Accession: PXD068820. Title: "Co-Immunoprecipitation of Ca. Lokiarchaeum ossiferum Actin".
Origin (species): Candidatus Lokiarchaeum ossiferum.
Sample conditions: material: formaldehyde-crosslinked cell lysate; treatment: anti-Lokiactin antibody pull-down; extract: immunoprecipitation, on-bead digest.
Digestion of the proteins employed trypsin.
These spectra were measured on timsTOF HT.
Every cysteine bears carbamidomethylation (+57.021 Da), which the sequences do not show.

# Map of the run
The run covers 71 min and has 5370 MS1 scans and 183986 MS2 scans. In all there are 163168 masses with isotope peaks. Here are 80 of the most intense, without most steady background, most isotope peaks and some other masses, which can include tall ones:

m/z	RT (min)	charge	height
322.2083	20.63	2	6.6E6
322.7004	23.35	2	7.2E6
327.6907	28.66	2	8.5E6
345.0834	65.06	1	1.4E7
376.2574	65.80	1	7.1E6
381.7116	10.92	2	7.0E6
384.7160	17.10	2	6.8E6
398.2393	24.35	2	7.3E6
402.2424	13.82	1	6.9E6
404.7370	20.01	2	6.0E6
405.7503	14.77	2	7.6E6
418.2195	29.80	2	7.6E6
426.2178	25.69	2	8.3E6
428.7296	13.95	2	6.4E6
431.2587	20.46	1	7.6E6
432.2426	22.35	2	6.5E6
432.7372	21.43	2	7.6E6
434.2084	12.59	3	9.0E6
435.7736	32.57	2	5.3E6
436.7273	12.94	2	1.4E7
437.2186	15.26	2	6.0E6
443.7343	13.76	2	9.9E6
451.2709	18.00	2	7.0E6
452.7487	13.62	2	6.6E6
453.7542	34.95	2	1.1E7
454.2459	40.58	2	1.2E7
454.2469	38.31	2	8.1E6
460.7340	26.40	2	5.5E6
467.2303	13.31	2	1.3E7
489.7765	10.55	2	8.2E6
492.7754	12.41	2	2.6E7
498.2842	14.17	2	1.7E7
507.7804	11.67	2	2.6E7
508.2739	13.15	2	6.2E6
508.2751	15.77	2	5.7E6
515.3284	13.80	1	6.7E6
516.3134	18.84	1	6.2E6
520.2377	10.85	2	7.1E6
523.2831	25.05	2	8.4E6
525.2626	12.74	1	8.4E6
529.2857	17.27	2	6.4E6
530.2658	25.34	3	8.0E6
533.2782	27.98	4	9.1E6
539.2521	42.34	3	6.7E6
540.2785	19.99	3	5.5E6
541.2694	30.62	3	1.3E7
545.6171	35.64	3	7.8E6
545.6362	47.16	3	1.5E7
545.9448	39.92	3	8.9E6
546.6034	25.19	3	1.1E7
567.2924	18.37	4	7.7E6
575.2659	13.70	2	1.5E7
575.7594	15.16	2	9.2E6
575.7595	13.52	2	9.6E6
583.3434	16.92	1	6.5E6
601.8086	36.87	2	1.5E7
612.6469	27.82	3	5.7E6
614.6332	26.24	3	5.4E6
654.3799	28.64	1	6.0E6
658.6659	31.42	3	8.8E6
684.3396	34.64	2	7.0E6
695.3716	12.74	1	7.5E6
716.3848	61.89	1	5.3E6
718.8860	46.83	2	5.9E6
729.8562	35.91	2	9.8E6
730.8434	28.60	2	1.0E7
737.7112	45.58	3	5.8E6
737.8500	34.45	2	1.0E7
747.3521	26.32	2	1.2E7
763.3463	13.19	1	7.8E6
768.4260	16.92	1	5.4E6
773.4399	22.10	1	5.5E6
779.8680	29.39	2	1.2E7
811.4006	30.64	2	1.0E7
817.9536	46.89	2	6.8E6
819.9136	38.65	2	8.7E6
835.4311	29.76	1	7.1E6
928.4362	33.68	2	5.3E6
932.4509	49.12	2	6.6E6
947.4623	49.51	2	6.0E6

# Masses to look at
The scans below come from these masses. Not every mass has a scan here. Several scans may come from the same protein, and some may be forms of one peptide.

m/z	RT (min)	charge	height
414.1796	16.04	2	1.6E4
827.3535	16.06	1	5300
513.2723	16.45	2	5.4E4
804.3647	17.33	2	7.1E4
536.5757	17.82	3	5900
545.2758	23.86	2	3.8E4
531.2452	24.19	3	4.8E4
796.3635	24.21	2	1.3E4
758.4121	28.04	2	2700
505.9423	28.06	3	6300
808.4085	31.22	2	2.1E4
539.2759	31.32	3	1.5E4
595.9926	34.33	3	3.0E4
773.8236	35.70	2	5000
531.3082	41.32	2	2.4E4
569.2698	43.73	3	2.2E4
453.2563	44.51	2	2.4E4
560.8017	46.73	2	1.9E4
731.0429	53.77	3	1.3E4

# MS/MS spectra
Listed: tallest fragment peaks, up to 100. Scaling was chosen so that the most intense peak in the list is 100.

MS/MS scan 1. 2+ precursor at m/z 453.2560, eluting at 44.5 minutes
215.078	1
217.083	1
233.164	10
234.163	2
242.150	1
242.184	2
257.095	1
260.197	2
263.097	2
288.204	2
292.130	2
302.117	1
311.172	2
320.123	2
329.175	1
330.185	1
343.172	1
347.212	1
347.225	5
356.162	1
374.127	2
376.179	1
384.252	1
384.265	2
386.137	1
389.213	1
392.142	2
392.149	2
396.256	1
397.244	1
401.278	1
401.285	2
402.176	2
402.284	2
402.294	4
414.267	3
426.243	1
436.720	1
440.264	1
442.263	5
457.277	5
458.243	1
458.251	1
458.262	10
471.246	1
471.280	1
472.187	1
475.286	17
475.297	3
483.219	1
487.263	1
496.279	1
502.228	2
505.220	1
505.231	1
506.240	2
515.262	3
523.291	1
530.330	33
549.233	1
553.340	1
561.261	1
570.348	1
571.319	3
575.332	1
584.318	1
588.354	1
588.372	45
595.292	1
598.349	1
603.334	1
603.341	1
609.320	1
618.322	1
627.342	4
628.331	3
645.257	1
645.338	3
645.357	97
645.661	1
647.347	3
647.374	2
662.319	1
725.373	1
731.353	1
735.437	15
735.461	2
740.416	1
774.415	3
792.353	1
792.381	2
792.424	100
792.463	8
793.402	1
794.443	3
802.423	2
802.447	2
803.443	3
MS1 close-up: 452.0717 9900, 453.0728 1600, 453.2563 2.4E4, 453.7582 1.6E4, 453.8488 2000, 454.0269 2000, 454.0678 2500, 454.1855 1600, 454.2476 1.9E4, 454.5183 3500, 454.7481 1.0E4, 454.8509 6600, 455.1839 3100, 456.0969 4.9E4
Best candidate: IFDELIR
Match probability: 85%
Protein: Transcription regulator TrmB N-terminal domain-containing protein (NEF87_001274, A0ABY6HQY6)
Peak identities:
m/z 233.164: a2+
m/z 288.204: y2+
m/z 384.265: y3-NH3+
m/z 392.142: internal FDE
m/z 401.285: y3+
m/z 471.246: internal DELI
m/z 505.231: b4+
m/z 530.330: y4+
m/z 618.322: b5+
m/z 627.342: y5-H2O+
m/z 628.331: y5-NH3+
m/z 645.357: y5+
m/z 774.415: y6-H2O+
m/z 792.424: y6+
Further peaks fit a co-eluting peptide: NGFIQSLK/2 at m/z 453.76, with y2+ 260.197, y4+ 475.286, y5+ 588.372, y6+ 735.437, y7+ 792.463

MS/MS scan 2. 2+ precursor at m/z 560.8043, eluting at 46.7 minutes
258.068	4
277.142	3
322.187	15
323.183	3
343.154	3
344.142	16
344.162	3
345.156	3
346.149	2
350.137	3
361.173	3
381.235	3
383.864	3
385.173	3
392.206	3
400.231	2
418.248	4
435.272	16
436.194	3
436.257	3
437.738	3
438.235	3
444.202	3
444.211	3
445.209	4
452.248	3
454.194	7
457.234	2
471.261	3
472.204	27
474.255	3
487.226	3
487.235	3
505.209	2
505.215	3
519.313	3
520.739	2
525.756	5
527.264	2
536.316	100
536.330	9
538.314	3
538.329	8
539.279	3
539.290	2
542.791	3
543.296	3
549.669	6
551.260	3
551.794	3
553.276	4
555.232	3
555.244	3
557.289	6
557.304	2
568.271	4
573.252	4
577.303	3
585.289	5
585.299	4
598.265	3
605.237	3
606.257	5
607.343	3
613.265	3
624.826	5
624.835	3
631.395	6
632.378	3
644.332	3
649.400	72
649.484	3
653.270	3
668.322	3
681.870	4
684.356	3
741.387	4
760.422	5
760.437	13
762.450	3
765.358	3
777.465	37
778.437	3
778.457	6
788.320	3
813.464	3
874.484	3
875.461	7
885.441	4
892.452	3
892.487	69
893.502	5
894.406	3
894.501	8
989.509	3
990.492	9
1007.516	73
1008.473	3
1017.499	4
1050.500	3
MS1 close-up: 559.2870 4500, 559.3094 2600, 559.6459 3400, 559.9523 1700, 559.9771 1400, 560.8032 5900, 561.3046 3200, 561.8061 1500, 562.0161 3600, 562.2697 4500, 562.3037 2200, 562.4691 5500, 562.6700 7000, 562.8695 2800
Best candidate: LDDQITLFR
Match probability: 99%
Protein: Transcription regulator TrmB N-terminal domain-containing protein (NEF87_001274, A0ABY6HQY6)
Peak identities:
m/z 322.187: y2+
m/z 344.142: b3+
m/z 418.248: y3-NH3+
m/z 435.272: y3+
m/z 437.738: y7-H2O++
m/z 438.235: y7-NH3++
m/z 444.211: a4+
m/z 454.194: b4-H2O+
m/z 472.204: b4+
m/z 536.316: y4+
m/z 551.794: prec-H2O++
m/z 557.289: a5+
m/z 585.289: b5+
m/z 631.395: y5-H2O+
m/z 632.378: y5-NH3+
m/z 649.400: y5+
m/z 668.322: b6-H2O+
m/z 760.437: y6-NH3+
m/z 777.465: y6+
m/z 874.484: y7-H2O+
m/z 875.461: y7-NH3+
m/z 892.487: y7+
m/z 989.509: y8-H2O+
m/z 990.492: y8-NH3+
m/z 1007.516: y8+

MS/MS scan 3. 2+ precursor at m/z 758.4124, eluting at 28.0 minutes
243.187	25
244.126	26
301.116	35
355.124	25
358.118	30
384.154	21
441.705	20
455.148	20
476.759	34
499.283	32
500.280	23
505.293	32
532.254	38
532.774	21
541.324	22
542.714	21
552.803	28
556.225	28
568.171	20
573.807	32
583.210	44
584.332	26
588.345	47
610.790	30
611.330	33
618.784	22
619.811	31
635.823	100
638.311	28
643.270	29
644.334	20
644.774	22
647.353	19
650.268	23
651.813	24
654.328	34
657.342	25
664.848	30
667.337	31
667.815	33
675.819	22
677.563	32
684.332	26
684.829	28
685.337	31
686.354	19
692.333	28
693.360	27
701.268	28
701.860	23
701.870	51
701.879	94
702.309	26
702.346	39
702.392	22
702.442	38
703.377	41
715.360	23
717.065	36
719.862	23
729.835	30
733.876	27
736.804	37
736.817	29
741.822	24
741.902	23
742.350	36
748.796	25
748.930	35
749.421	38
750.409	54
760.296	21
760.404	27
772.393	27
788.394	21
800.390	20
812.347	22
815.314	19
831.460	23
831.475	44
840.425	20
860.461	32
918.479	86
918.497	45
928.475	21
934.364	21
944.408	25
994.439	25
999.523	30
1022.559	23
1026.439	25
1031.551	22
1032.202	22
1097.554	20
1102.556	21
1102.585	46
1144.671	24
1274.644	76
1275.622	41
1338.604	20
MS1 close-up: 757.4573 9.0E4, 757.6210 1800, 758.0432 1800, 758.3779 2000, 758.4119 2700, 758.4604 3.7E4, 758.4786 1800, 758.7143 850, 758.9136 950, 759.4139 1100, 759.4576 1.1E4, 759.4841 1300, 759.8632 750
Best candidate: IKGDASNEIATQIR
Match probability: 90%
Protein: Transcription regulator TrmB N-terminal domain-containing protein (NEF87_001274, A0ABY6HQY6)
Peak identities:
m/z 500.280: y4-NH3+
m/z 588.345: y5+
m/z 686.354: b7+
m/z 693.360: y13-NH3++
m/z 701.870: y13++
m/z 928.475: b9+
m/z 999.523: b10+
m/z 1031.551: y9+
m/z 1102.585: y10+
m/z 1274.644: y12+

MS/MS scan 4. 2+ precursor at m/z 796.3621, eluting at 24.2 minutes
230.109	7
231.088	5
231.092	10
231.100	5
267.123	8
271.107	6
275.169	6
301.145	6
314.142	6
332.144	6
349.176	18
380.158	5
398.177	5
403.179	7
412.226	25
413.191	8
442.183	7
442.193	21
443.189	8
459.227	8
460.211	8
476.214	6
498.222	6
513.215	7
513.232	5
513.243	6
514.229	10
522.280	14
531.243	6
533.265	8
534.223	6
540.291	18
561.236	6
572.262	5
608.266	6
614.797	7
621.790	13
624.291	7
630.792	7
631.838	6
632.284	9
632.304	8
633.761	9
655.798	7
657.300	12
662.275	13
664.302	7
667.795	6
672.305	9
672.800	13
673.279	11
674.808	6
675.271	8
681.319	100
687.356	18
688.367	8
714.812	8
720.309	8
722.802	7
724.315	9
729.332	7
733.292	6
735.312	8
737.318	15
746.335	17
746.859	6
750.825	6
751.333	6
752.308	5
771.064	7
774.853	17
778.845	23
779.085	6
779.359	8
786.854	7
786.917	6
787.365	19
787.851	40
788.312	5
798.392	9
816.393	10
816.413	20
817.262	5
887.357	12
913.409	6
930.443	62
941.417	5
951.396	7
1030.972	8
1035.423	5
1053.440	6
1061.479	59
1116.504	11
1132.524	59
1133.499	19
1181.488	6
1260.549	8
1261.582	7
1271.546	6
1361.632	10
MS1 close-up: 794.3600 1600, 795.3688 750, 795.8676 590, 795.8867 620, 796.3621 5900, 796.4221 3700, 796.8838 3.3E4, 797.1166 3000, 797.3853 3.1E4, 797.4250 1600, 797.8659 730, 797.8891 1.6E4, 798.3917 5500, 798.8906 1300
Best candidate: TETQAMNEFQHQK
Match probability: 99%
Protein: Transcription regulator TrmB N-terminal domain-containing protein (NEF87_001274, A0ABY6HQY6)
Peak identities:
m/z 231.100: b2+
m/z 275.169: y2+
m/z 332.144: b3+
m/z 412.226: y3+
m/z 413.191: internal FQH
m/z 442.193: b4-H2O+
m/z 460.211: b4+
m/z 513.232: b5-H2O+
m/z 522.280: y4-H2O+
m/z 531.243: b5+
m/z 540.291: y4+
m/z 621.790: y10-H2O++
m/z 630.792: y10++
m/z 662.275: b6+
m/z 672.305: y11-H2O++
m/z 672.800: y11-NH3++
m/z 681.319: y11++
m/z 687.356: y5+
m/z 737.318: y12-NH3++
m/z 787.365: prec-H2O++
m/z 787.851: prec-NH3++
m/z 798.392: y6-H2O+
m/z 816.393: y6+
m/z 887.357: b8-H2O+
m/z 913.409: y7-NH3+
m/z 930.443: y7+
m/z 1035.423: b9-NH3+
m/z 1061.479: y8+
m/z 1132.524: y9+
m/z 1361.632: y11+

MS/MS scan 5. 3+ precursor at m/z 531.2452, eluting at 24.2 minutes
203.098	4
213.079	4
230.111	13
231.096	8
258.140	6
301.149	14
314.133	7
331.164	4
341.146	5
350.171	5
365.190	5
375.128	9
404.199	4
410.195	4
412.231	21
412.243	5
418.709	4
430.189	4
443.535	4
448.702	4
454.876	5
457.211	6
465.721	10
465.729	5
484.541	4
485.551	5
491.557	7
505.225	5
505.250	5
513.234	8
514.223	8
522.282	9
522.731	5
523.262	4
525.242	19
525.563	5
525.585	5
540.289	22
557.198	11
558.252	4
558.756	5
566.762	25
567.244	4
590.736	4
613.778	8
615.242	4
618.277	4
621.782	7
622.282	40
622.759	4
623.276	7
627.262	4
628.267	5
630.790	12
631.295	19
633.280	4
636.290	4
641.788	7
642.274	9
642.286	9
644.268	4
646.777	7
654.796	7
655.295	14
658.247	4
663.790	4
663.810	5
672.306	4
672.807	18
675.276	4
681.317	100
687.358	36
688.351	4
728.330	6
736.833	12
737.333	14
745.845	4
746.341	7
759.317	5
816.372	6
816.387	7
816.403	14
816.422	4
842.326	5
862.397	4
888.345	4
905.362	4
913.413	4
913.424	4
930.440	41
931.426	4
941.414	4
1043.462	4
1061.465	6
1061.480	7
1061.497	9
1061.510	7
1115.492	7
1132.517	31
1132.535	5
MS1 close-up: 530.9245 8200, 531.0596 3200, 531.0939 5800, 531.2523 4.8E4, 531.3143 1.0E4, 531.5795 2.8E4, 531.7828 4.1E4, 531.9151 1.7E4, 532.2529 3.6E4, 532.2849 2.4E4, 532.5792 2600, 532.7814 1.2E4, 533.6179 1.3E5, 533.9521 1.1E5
Same neutral mass as scan 4, at another charge and at about the same time. The peaks in common include that scan's y4+, y5+, y6+, y7+, y8+, y9+, y10++ and y11++.
Best candidate: TETQAMNEFQHQK
Match probability: 99%
Protein: Transcription regulator TrmB N-terminal domain-containing protein (NEF87_001274, A0ABY6HQY6)
Peak identities:
m/z 231.096: b2+
m/z 258.140: y2-NH3+
m/z 301.149: internal TQA
m/z 314.133: b3-H2O+
m/z 412.231: y3+
m/z 457.211: y7-NH3++
m/z 465.729: y7++
m/z 513.234: b5-H2O+
m/z 514.223: b5-NH3+
m/z 522.731: y8-NH3++
m/z 523.262: y4-NH3+
m/z 525.242: prec-H2O+++
m/z 525.563: prec-NH3+++
m/z 540.289: y4+
m/z 558.252: y9-NH3++
m/z 558.756: y9-NH3++ 13C
m/z 566.762: y9++
m/z 621.782: y10-H2O++
m/z 622.282: y10-NH3++
m/z 630.790: y10++
m/z 644.268: b6-H2O+
m/z 672.306: y11-H2O++
m/z 672.807: y11-NH3++
m/z 681.317: y11++
m/z 687.358: y5+
m/z 736.833: y12-H2O++
m/z 737.333: y12-NH3++
m/z 745.845: y12++
m/z 746.341: y12++ 13C
m/z 816.403: y6+
m/z 888.345: b8-NH3+
m/z 905.362: b8+
m/z 913.413: y7-NH3+
m/z 930.440: y7+
m/z 1043.462: y8-H2O+
m/z 1061.480: y8+
m/z 1115.492: y9-NH3+
m/z 1132.517: y9+

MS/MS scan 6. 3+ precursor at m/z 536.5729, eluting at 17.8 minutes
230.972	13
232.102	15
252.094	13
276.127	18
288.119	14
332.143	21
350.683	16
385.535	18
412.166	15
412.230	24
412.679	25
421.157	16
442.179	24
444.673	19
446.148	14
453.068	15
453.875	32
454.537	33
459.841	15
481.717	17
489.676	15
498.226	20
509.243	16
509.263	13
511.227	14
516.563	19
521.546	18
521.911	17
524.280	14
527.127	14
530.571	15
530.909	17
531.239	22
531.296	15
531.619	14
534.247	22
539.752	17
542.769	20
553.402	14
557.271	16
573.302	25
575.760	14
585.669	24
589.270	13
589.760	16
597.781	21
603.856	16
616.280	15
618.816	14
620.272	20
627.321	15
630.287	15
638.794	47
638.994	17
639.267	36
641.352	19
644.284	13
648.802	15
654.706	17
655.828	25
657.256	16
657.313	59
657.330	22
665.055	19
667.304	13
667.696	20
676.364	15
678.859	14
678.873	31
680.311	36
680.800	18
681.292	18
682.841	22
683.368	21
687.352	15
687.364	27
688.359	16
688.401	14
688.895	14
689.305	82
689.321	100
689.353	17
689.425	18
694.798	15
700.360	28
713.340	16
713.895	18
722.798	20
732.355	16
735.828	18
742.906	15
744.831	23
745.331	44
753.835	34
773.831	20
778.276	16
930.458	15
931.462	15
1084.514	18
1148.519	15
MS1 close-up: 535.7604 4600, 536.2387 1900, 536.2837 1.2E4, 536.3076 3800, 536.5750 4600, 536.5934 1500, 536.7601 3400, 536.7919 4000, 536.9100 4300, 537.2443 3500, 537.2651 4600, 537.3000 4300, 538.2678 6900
Relative to scan 5, this peptide measures about 15.98 Da heavier. Recurring here: scan 5's y3+, y5+ and y7+. Shifted by that mass, divided by the ion's charge: that scan's y9+ to 1148.519, y10++ to 638.794, y11++ to 689.321, y12++ to 753.835.
Best candidate: TETQAM(+15.99)NEFQHQK
Match probability: 99%
Protein: Transcription regulator TrmB N-terminal domain-containing protein (NEF87_001274, A0ABY6HQY6)
Peak identities:
m/z 332.143: b3+
m/z 412.230: y3+
m/z 530.571: prec-H2O+++
m/z 530.909: prec-NH3+++
m/z 531.239: b5+
m/z 630.287: y10-NH3++
m/z 638.794: y10++
m/z 657.313: y11-CH4SO++
m/z 680.311: y11-H2O++
m/z 680.800: y11-NH3++
m/z 687.352: y5+
m/z 689.321: y11++
m/z 722.798: b12-NH3++
m/z 744.831: y12-H2O++
m/z 745.331: y12-NH3++
m/z 753.835: y12++
m/z 930.458: y7+
m/z 931.462: y7+ 13C
m/z 1084.514: y9-CH4SO+
m/z 1148.519: y9+

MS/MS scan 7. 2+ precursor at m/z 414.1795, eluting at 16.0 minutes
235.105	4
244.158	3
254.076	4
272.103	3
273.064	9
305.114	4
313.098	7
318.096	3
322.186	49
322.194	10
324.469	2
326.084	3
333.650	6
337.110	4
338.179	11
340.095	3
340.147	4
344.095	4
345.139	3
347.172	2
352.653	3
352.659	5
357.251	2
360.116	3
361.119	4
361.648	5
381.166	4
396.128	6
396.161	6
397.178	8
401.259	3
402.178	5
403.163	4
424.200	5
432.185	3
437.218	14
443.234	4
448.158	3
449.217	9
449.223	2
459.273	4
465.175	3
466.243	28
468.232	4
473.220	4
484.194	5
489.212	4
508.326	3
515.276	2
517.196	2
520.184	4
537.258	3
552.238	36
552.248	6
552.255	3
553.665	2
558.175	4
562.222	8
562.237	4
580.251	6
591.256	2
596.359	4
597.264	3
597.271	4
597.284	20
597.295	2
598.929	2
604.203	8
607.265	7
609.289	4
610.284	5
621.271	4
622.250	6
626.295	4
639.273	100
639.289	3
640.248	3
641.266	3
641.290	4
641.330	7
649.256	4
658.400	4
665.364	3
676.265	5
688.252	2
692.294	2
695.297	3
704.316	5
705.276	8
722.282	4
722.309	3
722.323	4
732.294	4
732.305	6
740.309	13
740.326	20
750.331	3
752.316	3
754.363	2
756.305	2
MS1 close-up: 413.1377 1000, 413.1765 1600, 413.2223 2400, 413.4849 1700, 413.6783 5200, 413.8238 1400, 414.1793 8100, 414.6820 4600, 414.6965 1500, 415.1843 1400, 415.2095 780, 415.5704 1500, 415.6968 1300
Best candidate: STSDDFR
Match probability: 98%
Protein: Transcription regulator TrmB N-terminal domain-containing protein (NEF87_001274, A0ABY6HQY6)
Peak identities:
m/z 318.096: internal SDD
m/z 322.186: y2+
m/z 437.218: y3+
m/z 552.238: y4+
m/z 621.271: y5-H2O+
m/z 622.250: y5-NH3+
m/z 639.273: y5+
m/z 722.309: y6-H2O+
m/z 740.326: y6+

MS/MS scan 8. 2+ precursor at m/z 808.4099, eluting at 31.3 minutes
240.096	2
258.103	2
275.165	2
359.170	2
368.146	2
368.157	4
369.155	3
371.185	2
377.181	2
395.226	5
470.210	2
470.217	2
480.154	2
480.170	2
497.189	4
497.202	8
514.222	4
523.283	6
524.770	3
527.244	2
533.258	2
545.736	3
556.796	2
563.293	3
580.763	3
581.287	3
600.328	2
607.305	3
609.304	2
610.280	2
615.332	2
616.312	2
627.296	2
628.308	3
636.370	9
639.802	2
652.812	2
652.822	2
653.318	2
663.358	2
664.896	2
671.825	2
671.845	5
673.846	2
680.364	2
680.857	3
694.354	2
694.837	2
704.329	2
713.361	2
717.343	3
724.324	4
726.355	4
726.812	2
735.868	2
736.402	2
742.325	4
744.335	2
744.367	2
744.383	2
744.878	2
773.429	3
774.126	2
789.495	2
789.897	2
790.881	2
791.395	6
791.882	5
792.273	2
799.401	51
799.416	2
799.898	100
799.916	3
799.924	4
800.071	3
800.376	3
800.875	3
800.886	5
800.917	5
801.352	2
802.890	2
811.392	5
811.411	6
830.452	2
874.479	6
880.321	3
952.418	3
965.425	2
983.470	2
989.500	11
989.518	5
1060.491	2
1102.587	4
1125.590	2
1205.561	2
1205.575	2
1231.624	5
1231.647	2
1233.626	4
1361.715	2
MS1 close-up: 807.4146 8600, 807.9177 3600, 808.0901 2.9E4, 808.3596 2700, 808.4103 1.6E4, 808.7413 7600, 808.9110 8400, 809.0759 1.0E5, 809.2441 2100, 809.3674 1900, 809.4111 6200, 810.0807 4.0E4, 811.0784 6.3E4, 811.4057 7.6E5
Best candidate: QQQEIDTHIQTFK
Match probability: 99%
Protein: Transcription regulator TrmB N-terminal domain-containing protein (NEF87_001274, A0ABY6HQY6)
Peak identities:
m/z 240.096: b2-NH3+
m/z 359.170: internal QTF-H2O
m/z 368.157: b3-NH3+
m/z 377.181: internal QTF
m/z 395.226: y3+
m/z 497.202: b4-NH3+
m/z 514.222: b4+
m/z 523.283: y4+
m/z 607.305: y10-H2O++
m/z 609.304: b5-H2O+
m/z 610.280: b5-NH3+
m/z 616.312: y10++
m/z 627.296: b5+
m/z 636.370: y5+
m/z 652.812: b11-H2O++
m/z 653.318: b11-NH3++
m/z 671.845: y11-NH3++
m/z 724.324: b6-H2O+
m/z 726.355: b12-H2O++
m/z 735.868: y12-NH3++
m/z 742.325: b6+
m/z 744.383: y12++
m/z 744.878: y12++ 13C
m/z 773.429: y6+
m/z 799.401: prec-H2O++
m/z 799.898: prec-NH3++
m/z 874.479: y7+
m/z 989.500: y8+
m/z 1102.587: y9+
m/z 1231.624: y10+

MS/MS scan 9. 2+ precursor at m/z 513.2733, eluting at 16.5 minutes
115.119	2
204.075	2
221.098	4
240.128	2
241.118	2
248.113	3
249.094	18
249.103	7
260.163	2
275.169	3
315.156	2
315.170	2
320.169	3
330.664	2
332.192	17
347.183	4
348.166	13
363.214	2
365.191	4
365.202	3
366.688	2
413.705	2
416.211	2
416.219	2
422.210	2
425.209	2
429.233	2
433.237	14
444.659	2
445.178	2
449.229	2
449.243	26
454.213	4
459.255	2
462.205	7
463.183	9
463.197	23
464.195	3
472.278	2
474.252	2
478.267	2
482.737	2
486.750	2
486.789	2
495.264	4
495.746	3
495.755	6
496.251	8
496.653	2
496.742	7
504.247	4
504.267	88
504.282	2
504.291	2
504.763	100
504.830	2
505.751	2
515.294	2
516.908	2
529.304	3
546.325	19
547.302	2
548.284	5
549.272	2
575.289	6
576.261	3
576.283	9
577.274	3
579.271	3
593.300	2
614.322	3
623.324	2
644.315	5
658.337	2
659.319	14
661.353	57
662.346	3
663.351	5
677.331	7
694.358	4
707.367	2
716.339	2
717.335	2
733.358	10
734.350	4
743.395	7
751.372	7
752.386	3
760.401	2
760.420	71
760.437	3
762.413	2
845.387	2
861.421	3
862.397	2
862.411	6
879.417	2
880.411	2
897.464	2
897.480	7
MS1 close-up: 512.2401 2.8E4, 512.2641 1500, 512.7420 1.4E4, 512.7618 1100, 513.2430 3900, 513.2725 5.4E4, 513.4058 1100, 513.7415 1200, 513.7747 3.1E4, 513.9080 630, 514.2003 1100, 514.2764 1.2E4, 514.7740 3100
Best candidate: QHVDLTGQK
Match probability: 99%
Protein: Transcription regulator TrmB N-terminal domain-containing protein (NEF87_001274, A0ABY6HQY6)
Peak identities:
m/z 248.113: b2-H2O+
m/z 249.094: b2-NH3+
m/z 275.169: y2+
m/z 315.170: y3-NH3+
m/z 332.192: y3+
m/z 347.183: b3-H2O+
m/z 348.166: b3-NH3+
m/z 365.191: b3+
m/z 416.211: y4-NH3+
m/z 429.233: internal VDLT
m/z 433.237: y4+
m/z 449.243: y8++
m/z 462.205: b4-H2O+
m/z 463.197: b4-NH3+
m/z 504.267: prec-H2O++
m/z 504.763: prec-NH3++
m/z 529.304: y5-NH3+
m/z 546.325: y5+
m/z 575.289: b5-H2O+
m/z 576.283: b5-NH3+
m/z 593.300: b5+
m/z 644.315: y6-NH3+
m/z 661.353: y6+
m/z 677.331: b6-NH3+
m/z 694.358: b6+
m/z 733.358: b7-H2O+
m/z 734.350: b7-NH3+
m/z 743.395: y7-NH3+
m/z 751.372: b7+
m/z 760.420: y7+
m/z 861.421: b8-H2O+
m/z 862.411: b8-NH3+
m/z 879.417: b8+
m/z 897.480: y8+

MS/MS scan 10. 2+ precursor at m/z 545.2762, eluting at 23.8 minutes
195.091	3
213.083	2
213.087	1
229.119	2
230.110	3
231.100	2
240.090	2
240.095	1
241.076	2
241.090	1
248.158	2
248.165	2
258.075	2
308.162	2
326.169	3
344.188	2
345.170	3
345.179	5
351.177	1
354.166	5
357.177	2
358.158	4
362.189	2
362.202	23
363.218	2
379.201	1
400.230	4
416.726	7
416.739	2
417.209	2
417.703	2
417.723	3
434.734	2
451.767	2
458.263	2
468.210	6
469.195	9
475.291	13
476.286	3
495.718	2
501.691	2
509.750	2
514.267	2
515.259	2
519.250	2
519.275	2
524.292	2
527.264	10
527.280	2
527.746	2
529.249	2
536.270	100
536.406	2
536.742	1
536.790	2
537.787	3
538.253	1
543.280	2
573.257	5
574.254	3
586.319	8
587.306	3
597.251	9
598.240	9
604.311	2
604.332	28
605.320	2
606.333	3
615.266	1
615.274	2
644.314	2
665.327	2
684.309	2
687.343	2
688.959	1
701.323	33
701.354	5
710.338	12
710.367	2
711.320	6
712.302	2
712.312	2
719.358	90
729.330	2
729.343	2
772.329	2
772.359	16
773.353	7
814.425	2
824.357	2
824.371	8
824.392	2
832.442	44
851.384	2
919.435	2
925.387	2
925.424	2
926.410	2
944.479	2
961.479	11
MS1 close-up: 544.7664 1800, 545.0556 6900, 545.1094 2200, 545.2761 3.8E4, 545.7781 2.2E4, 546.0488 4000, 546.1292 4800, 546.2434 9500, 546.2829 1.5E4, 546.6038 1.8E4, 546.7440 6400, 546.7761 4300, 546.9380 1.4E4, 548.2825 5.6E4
Best candidate: QEIDEINTK
Match probability: 99%
Protein: Transcription regulator TrmB N-terminal domain-containing protein (NEF87_001274, A0ABY6HQY6)
Peak identities:
m/z 229.119: internal ID
m/z 230.110: a2+
m/z 240.095: b2-H2O+
m/z 248.158: y2+
m/z 344.188: y3-H2O+
m/z 345.179: y3-NH3+
m/z 351.177: y6-H2O++
m/z 354.166: b3-NH3+
m/z 357.177: internal EIN
m/z 362.202: y3+
m/z 416.726: y7++
m/z 458.263: y4-NH3+
m/z 468.210: b4-H2O+
m/z 469.195: b4-NH3+
m/z 475.291: y4+
m/z 536.270: prec-H2O++
m/z 586.319: y5-H2O+
m/z 587.306: y5-NH3+
m/z 597.251: b5-H2O+
m/z 598.240: b5-NH3+
m/z 604.332: y5+
m/z 615.266: b5+
m/z 701.354: y6-H2O+
m/z 710.338: b6-H2O+
m/z 711.320: b6-NH3+
m/z 719.358: y6+
m/z 814.425: y7-H2O+
m/z 824.371: b7-H2O+
m/z 832.442: y7+
m/z 925.424: b8-H2O+
m/z 926.410: b8-NH3+
m/z 961.479: y8+

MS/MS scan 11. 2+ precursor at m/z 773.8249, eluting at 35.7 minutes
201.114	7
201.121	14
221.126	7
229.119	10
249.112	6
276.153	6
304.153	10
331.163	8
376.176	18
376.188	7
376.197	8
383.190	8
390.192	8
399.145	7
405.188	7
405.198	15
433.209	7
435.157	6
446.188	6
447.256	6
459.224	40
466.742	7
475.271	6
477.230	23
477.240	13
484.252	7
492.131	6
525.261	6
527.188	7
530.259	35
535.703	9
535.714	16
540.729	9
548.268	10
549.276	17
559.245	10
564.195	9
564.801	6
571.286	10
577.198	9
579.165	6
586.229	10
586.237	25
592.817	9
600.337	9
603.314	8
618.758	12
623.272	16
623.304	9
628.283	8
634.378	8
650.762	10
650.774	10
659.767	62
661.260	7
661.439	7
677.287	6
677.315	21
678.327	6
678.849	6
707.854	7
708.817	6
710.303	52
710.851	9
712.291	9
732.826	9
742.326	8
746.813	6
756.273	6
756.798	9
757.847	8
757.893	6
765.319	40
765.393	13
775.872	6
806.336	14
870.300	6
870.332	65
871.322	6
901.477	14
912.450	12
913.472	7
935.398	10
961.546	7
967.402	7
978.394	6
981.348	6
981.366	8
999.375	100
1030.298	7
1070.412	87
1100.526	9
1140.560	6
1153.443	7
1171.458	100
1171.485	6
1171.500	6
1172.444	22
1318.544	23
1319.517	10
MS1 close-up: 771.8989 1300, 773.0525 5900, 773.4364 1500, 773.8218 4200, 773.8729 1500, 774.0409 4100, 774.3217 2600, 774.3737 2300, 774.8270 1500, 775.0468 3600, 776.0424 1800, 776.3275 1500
Best candidate: DLFTAECSAM(+15.99)EEK
Match probability: 99%
Protein: Transcription regulator TrmB N-terminal domain-containing protein (NEF87_001274, A0ABY6HQY6)
Peak identities:
m/z 201.121: a2+
m/z 229.119: b2+
m/z 276.153: y2+
m/z 376.188: b3+
m/z 405.198: y3+
m/z 435.157: internal SAM(+15.99)E
m/z 459.224: b4-H2O+
m/z 477.230: b4+
m/z 530.259: b5-H2O+
m/z 535.714: y9++
m/z 548.268: b5+
m/z 586.237: y10++
m/z 623.272: y5+
m/z 650.762: y11-H2O++
m/z 659.767: y11++
m/z 677.315: b6+
m/z 710.303: y6+
m/z 765.319: prec-NH3++
m/z 806.336: y7-CH4SO+
m/z 870.332: y7+
m/z 981.366: y8-H2O+
m/z 999.375: y8+
m/z 1070.412: y9+
m/z 1153.443: y10-H2O+
m/z 1171.458: y10+
m/z 1318.544: y11+

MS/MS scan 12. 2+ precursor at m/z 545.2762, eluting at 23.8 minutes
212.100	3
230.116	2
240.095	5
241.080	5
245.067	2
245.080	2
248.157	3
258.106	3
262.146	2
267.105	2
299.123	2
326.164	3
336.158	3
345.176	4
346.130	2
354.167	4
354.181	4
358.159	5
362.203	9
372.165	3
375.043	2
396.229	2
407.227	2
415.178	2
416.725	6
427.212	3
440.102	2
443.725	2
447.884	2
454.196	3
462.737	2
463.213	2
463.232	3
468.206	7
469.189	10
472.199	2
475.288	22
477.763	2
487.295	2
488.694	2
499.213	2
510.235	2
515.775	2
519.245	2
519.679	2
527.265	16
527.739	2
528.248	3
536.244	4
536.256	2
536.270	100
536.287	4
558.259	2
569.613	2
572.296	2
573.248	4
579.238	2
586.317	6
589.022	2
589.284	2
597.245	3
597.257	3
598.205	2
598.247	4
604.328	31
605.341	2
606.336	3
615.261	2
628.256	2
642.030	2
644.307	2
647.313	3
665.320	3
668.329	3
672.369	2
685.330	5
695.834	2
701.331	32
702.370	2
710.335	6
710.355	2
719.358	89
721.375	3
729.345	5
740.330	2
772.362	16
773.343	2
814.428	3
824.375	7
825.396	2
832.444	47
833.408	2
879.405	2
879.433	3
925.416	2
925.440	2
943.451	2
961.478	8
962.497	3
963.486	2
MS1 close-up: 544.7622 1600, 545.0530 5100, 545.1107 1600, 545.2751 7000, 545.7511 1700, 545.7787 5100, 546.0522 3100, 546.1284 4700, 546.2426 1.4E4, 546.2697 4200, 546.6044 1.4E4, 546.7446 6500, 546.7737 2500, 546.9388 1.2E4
The same precursor as scan 10 and at about the same time. Shared peaks include scan 10's y2+, y3+, y4+, y5+, y6+, y7+, y7++ and y8+.
Best candidate: QEIDEINTK
Match probability: 99%
Protein: Transcription regulator TrmB N-terminal domain-containing protein (NEF87_001274, A0ABY6HQY6)
Peak identities:
m/z 230.116: a2+
m/z 240.095: b2-H2O+
m/z 241.080: b2-NH3+
m/z 248.157: y2+
m/z 258.106: b2+
m/z 345.176: y3-NH3+
m/z 354.167: b3-NH3+
m/z 358.159: internal EID
m/z 362.203: y3+
m/z 416.725: y7++
m/z 468.206: b4-H2O+
m/z 469.189: b4-NH3+
m/z 475.288: y4+
m/z 536.270: prec-H2O++
m/z 586.317: y5-H2O+
m/z 597.257: b5-H2O+
m/z 598.247: b5-NH3+
m/z 604.328: y5+
m/z 615.261: b5+
m/z 710.335: b6-H2O+
m/z 719.358: y6+
m/z 814.428: y7-H2O+
m/z 824.375: b7-H2O+
m/z 832.444: y7+
m/z 925.416: b8-H2O+
m/z 943.451: b8+
m/z 961.478: y8+

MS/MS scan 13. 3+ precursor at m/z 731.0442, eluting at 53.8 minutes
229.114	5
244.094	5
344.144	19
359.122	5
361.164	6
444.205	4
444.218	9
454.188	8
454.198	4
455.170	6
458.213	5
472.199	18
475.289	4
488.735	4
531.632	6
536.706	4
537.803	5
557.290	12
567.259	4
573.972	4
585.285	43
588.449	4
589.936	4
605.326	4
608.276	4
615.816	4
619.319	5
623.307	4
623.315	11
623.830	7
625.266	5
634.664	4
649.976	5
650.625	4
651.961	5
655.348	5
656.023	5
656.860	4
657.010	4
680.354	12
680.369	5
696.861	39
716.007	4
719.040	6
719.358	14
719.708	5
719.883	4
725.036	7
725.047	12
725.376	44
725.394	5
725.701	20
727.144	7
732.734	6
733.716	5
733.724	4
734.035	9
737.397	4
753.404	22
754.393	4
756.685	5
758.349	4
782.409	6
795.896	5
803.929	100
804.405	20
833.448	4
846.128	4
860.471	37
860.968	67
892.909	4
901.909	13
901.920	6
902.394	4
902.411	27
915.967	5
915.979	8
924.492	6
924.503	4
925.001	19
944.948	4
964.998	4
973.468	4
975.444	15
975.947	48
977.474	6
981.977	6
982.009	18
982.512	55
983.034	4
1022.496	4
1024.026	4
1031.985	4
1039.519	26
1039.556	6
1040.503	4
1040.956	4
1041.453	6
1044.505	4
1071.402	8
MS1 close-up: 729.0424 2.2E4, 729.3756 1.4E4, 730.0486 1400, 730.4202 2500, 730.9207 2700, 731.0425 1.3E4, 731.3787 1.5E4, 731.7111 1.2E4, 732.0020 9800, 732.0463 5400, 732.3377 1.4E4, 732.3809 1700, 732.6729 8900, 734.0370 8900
Relative to scan 2, the neutral mass is about 1070.52 Da heavier. The peaks in common include scan 2's b3+, b4+ and b5+.
Best candidate: LDDQITLFRQEIDEINTK
Match probability: 99%
Protein: Transcription regulator TrmB N-terminal domain-containing protein (NEF87_001274, A0ABY6HQY6)
Peak identities:
m/z 229.114: b2+
m/z 244.094: internal DQ
m/z 344.144: b3+
m/z 359.122: internal DDQ
m/z 444.205: a4+
m/z 454.198: b4-H2O+
m/z 455.170: b4-NH3+
m/z 472.199: b4+
m/z 475.289: y4+
m/z 557.290: a5+
m/z 585.285: b5+
m/z 615.816: b10++
m/z 623.315: y10++
m/z 680.354: b11++
m/z 696.861: y11++
m/z 719.358: y6+
m/z 725.047: prec-H2O+++
m/z 725.376: prec-NH3+++
m/z 753.404: y12++
m/z 803.929: y13++
m/z 860.471: y14++
m/z 860.968: y14++ 13C
m/z 915.979: y15-NH3++
m/z 924.492: y15++
m/z 982.009: y16++
m/z 1039.519: y17++

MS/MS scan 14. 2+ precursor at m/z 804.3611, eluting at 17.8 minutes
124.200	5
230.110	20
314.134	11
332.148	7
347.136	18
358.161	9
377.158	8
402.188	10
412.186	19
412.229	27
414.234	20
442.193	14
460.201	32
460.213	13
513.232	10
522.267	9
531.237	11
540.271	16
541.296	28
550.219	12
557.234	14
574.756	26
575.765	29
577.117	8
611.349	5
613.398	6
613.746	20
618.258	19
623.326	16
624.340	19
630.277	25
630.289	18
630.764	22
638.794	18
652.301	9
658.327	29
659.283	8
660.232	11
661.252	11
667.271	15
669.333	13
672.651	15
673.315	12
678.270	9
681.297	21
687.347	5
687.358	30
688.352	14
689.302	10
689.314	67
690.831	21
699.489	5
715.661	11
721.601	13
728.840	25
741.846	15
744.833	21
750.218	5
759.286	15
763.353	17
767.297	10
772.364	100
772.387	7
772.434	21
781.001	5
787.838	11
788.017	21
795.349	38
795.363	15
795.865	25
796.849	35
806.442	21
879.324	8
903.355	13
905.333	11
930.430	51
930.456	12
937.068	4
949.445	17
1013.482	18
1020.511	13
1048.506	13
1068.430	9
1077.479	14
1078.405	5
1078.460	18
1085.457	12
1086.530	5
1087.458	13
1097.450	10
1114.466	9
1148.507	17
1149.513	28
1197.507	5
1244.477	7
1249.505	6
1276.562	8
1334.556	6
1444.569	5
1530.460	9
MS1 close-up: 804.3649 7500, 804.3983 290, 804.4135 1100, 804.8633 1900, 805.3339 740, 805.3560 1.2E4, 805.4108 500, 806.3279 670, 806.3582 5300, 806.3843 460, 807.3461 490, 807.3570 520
Same neutral mass as scan 6, at another charge and at about the same time. Recurring here: scan 6's b3+, b5+, y3+, y5+, y9+, y10++ and y11++.
Best candidate: TETQAM(+15.99)NEFQHQK
Match probability: 99%
Protein: Transcription regulator TrmB N-terminal domain-containing protein (NEF87_001274, A0ABY6HQY6)
Peak identities:
m/z 314.134: b3-H2O+
m/z 332.148: b3+
m/z 347.136: internal QAM(+15.99)
m/z 412.229: y3+
m/z 442.193: b4-H2O+
m/z 460.201: b4+
m/z 513.232: b5-H2O+
m/z 531.237: b5+
m/z 574.756: y9++
m/z 630.277: y10-NH3++
m/z 638.794: y10++
m/z 661.252: b6-NH3+
m/z 667.271: b11++
m/z 678.270: b6+
m/z 687.358: y5+
m/z 689.314: y11++
m/z 744.833: y12-H2O++
m/z 795.349: prec-H2O++
m/z 903.355: b8-H2O+
m/z 930.430: y7+
m/z 1068.430: b9+
m/z 1077.479: y8+
m/z 1148.507: y9+
m/z 1276.562: y10+
m/z 1444.569: b12-NH3+

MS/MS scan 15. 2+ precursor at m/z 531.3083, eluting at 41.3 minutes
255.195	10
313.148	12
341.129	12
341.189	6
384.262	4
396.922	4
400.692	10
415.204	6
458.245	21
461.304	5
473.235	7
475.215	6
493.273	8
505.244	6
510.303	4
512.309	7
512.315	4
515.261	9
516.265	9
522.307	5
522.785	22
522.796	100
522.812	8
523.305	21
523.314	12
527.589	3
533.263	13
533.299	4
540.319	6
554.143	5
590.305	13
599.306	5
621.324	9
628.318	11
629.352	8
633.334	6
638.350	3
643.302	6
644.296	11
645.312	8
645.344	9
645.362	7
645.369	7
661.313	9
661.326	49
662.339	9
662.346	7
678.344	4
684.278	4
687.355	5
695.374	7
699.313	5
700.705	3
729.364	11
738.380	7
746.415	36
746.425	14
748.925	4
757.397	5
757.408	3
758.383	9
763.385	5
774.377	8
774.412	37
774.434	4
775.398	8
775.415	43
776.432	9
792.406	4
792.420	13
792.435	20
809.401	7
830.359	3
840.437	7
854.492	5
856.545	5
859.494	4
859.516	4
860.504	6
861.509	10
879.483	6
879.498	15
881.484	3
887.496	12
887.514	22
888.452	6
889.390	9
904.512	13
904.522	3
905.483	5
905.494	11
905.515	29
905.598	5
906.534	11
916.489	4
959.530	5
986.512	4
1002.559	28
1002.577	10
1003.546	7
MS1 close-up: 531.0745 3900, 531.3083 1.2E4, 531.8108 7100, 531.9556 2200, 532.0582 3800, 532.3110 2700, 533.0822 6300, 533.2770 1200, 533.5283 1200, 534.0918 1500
Against scan 1, this peptide measures about 156.10 Da heavier. The peaks in common include scan 1's y5+ and y6+. Shifted by that mass: that scan's b4+ to 661.326 (b5+ here), b5+ to 774.412 (b6+ here).
Best candidate: RIFDELIR
Match probability: 95%
Protein: Transcription regulator TrmB N-terminal domain-containing protein (NEF87_001274, A0ABY6HQY6)
Peak identities:
m/z 384.262: y3-NH3+
m/z 512.315: y4-H2O+
m/z 515.261: b4-NH3+
m/z 522.307: prec-H2O++
m/z 522.796: prec-NH3++
m/z 628.318: y5-NH3+
m/z 633.334: a5+
m/z 644.296: b5-NH3+
m/z 645.362: y5+
m/z 661.326: b5+
m/z 746.415: a6+
m/z 757.397: b6-NH3+
m/z 774.412: b6+
m/z 775.398: y6-NH3+
m/z 792.420: y6+
m/z 887.496: b7+
m/z 905.515: y7+

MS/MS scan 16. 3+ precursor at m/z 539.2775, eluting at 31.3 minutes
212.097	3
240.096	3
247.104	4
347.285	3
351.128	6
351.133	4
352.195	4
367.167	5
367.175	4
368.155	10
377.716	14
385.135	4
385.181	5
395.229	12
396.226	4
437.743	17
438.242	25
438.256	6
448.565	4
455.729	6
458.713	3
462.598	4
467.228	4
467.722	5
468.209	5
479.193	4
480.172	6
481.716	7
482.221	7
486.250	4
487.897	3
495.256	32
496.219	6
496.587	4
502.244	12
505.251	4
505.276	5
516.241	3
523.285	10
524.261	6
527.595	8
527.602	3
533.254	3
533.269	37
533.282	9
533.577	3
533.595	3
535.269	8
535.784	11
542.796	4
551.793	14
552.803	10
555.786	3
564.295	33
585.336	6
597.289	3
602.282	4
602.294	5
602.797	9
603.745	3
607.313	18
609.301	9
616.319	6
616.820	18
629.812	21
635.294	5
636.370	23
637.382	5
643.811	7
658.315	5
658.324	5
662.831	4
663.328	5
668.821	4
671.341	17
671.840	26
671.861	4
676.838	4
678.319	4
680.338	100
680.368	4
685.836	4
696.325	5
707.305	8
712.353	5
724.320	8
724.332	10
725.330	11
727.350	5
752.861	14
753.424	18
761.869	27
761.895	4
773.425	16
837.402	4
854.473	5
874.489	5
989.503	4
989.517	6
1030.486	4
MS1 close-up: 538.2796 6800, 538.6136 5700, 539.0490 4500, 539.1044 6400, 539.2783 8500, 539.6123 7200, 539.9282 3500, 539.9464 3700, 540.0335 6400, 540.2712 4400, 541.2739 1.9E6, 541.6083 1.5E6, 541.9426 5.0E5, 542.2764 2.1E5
Same neutral mass as scan 8, at another charge and at about the same time. Recurring here: that scan's y3+, y4+, y5+, y6+, y7+, y8+ and y10++.
Best candidate: QQQEIDTHIQTFK
Match probability: 99%
Protein: Transcription regulator TrmB N-terminal domain-containing protein (NEF87_001274, A0ABY6HQY6)
Peak identities:
m/z 240.096: b2-NH3+
m/z 352.195: internal THI
m/z 367.175: b3-H2O+
m/z 368.155: b3-NH3+
m/z 385.181: b3+
m/z 395.229: y3+
m/z 437.743: y7++
m/z 467.228: internal IDTH
m/z 481.716: b8-H2O++
m/z 482.221: b8-H2O++ 13C
m/z 486.250: y8-H2O++
m/z 495.256: y8++
m/z 496.219: b4-H2O+
m/z 496.587: y12+++
m/z 505.276: y4-H2O+
m/z 523.285: y4+
m/z 533.269: prec-H2O+++
m/z 533.595: prec-NH3+++
m/z 542.796: y9-H2O++
m/z 551.793: y9++
m/z 602.294: b10-H2O++
m/z 607.313: y10-H2O++
m/z 609.301: b5-H2O+
m/z 616.319: y10++
m/z 636.370: y5+
m/z 671.341: y11-H2O++
m/z 671.840: y11-NH3++
m/z 680.338: y11++
m/z 724.332: b6-H2O+
m/z 773.425: y6+
m/z 874.489: y7+
m/z 989.503: y8+

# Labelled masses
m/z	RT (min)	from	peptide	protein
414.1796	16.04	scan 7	STSDDFR	Transcription regulator TrmB N-terminal domain-containing protein (A0ABY6HQY6)
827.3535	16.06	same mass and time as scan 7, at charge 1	STSDDFR	Transcription regulator TrmB N-terminal domain-containing protein (A0ABY6HQY6)
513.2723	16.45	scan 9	QHVDLTGQK	Transcription regulator TrmB N-terminal domain-containing protein (A0ABY6HQY6)
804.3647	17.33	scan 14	TETQAM(+15.99)NEFQHQK	Transcription regulator TrmB N-terminal domain-containing protein (A0ABY6HQY6)
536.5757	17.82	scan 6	TETQAM(+15.99)NEFQHQK	Transcription regulator TrmB N-terminal domain-containing protein (A0ABY6HQY6)
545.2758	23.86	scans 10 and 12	QEIDEINTK	Transcription regulator TrmB N-terminal domain-containing protein (A0ABY6HQY6)
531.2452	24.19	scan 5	TETQAMNEFQHQK	Transcription regulator TrmB N-terminal domain-containing protein (A0ABY6HQY6)
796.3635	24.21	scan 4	TETQAMNEFQHQK	Transcription regulator TrmB N-terminal domain-containing protein (A0ABY6HQY6)
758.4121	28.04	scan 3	IKGDASNEIATQIR	Transcription regulator TrmB N-terminal domain-containing protein (A0ABY6HQY6)
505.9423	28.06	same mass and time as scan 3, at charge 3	IKGDASNEIATQIR	Transcription regulator TrmB N-terminal domain-containing protein (A0ABY6HQY6)
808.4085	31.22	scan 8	QQQEIDTHIQTFK	Transcription regulator TrmB N-terminal domain-containing protein (A0ABY6HQY6)
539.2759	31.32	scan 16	QQQEIDTHIQTFK	Transcription regulator TrmB N-terminal domain-containing protein (A0ABY6HQY6)
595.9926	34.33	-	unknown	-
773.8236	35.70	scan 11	DLFTAECSAM(+15.99)EEK	Transcription regulator TrmB N-terminal domain-containing protein (A0ABY6HQY6)
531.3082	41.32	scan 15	RIFDELIR	Transcription regulator TrmB N-terminal domain-containing protein (A0ABY6HQY6)
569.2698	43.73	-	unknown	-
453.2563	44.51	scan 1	IFDELIR	Transcription regulator TrmB N-terminal domain-containing protein (A0ABY6HQY6)
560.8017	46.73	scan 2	LDDQITLFR	Transcription regulator TrmB N-terminal domain-containing protein (A0ABY6HQY6)
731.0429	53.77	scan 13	LDDQITLFRQEIDEINTK	Transcription regulator TrmB N-terminal domain-containing protein (A0ABY6HQY6)

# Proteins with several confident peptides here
- Scans 1, 2, 3, 4, 5, 6, 7, 8, 9, 10, 11, 12, 13, 14, 15 and 16: 11 peptides of Transcription regulator TrmB N-terminal domain-containing protein (NEF87_001274, A0ABY6HQY6). These scans cover residues 657-670, 703-717, 758-801 and 811-832 of its 1050 residues.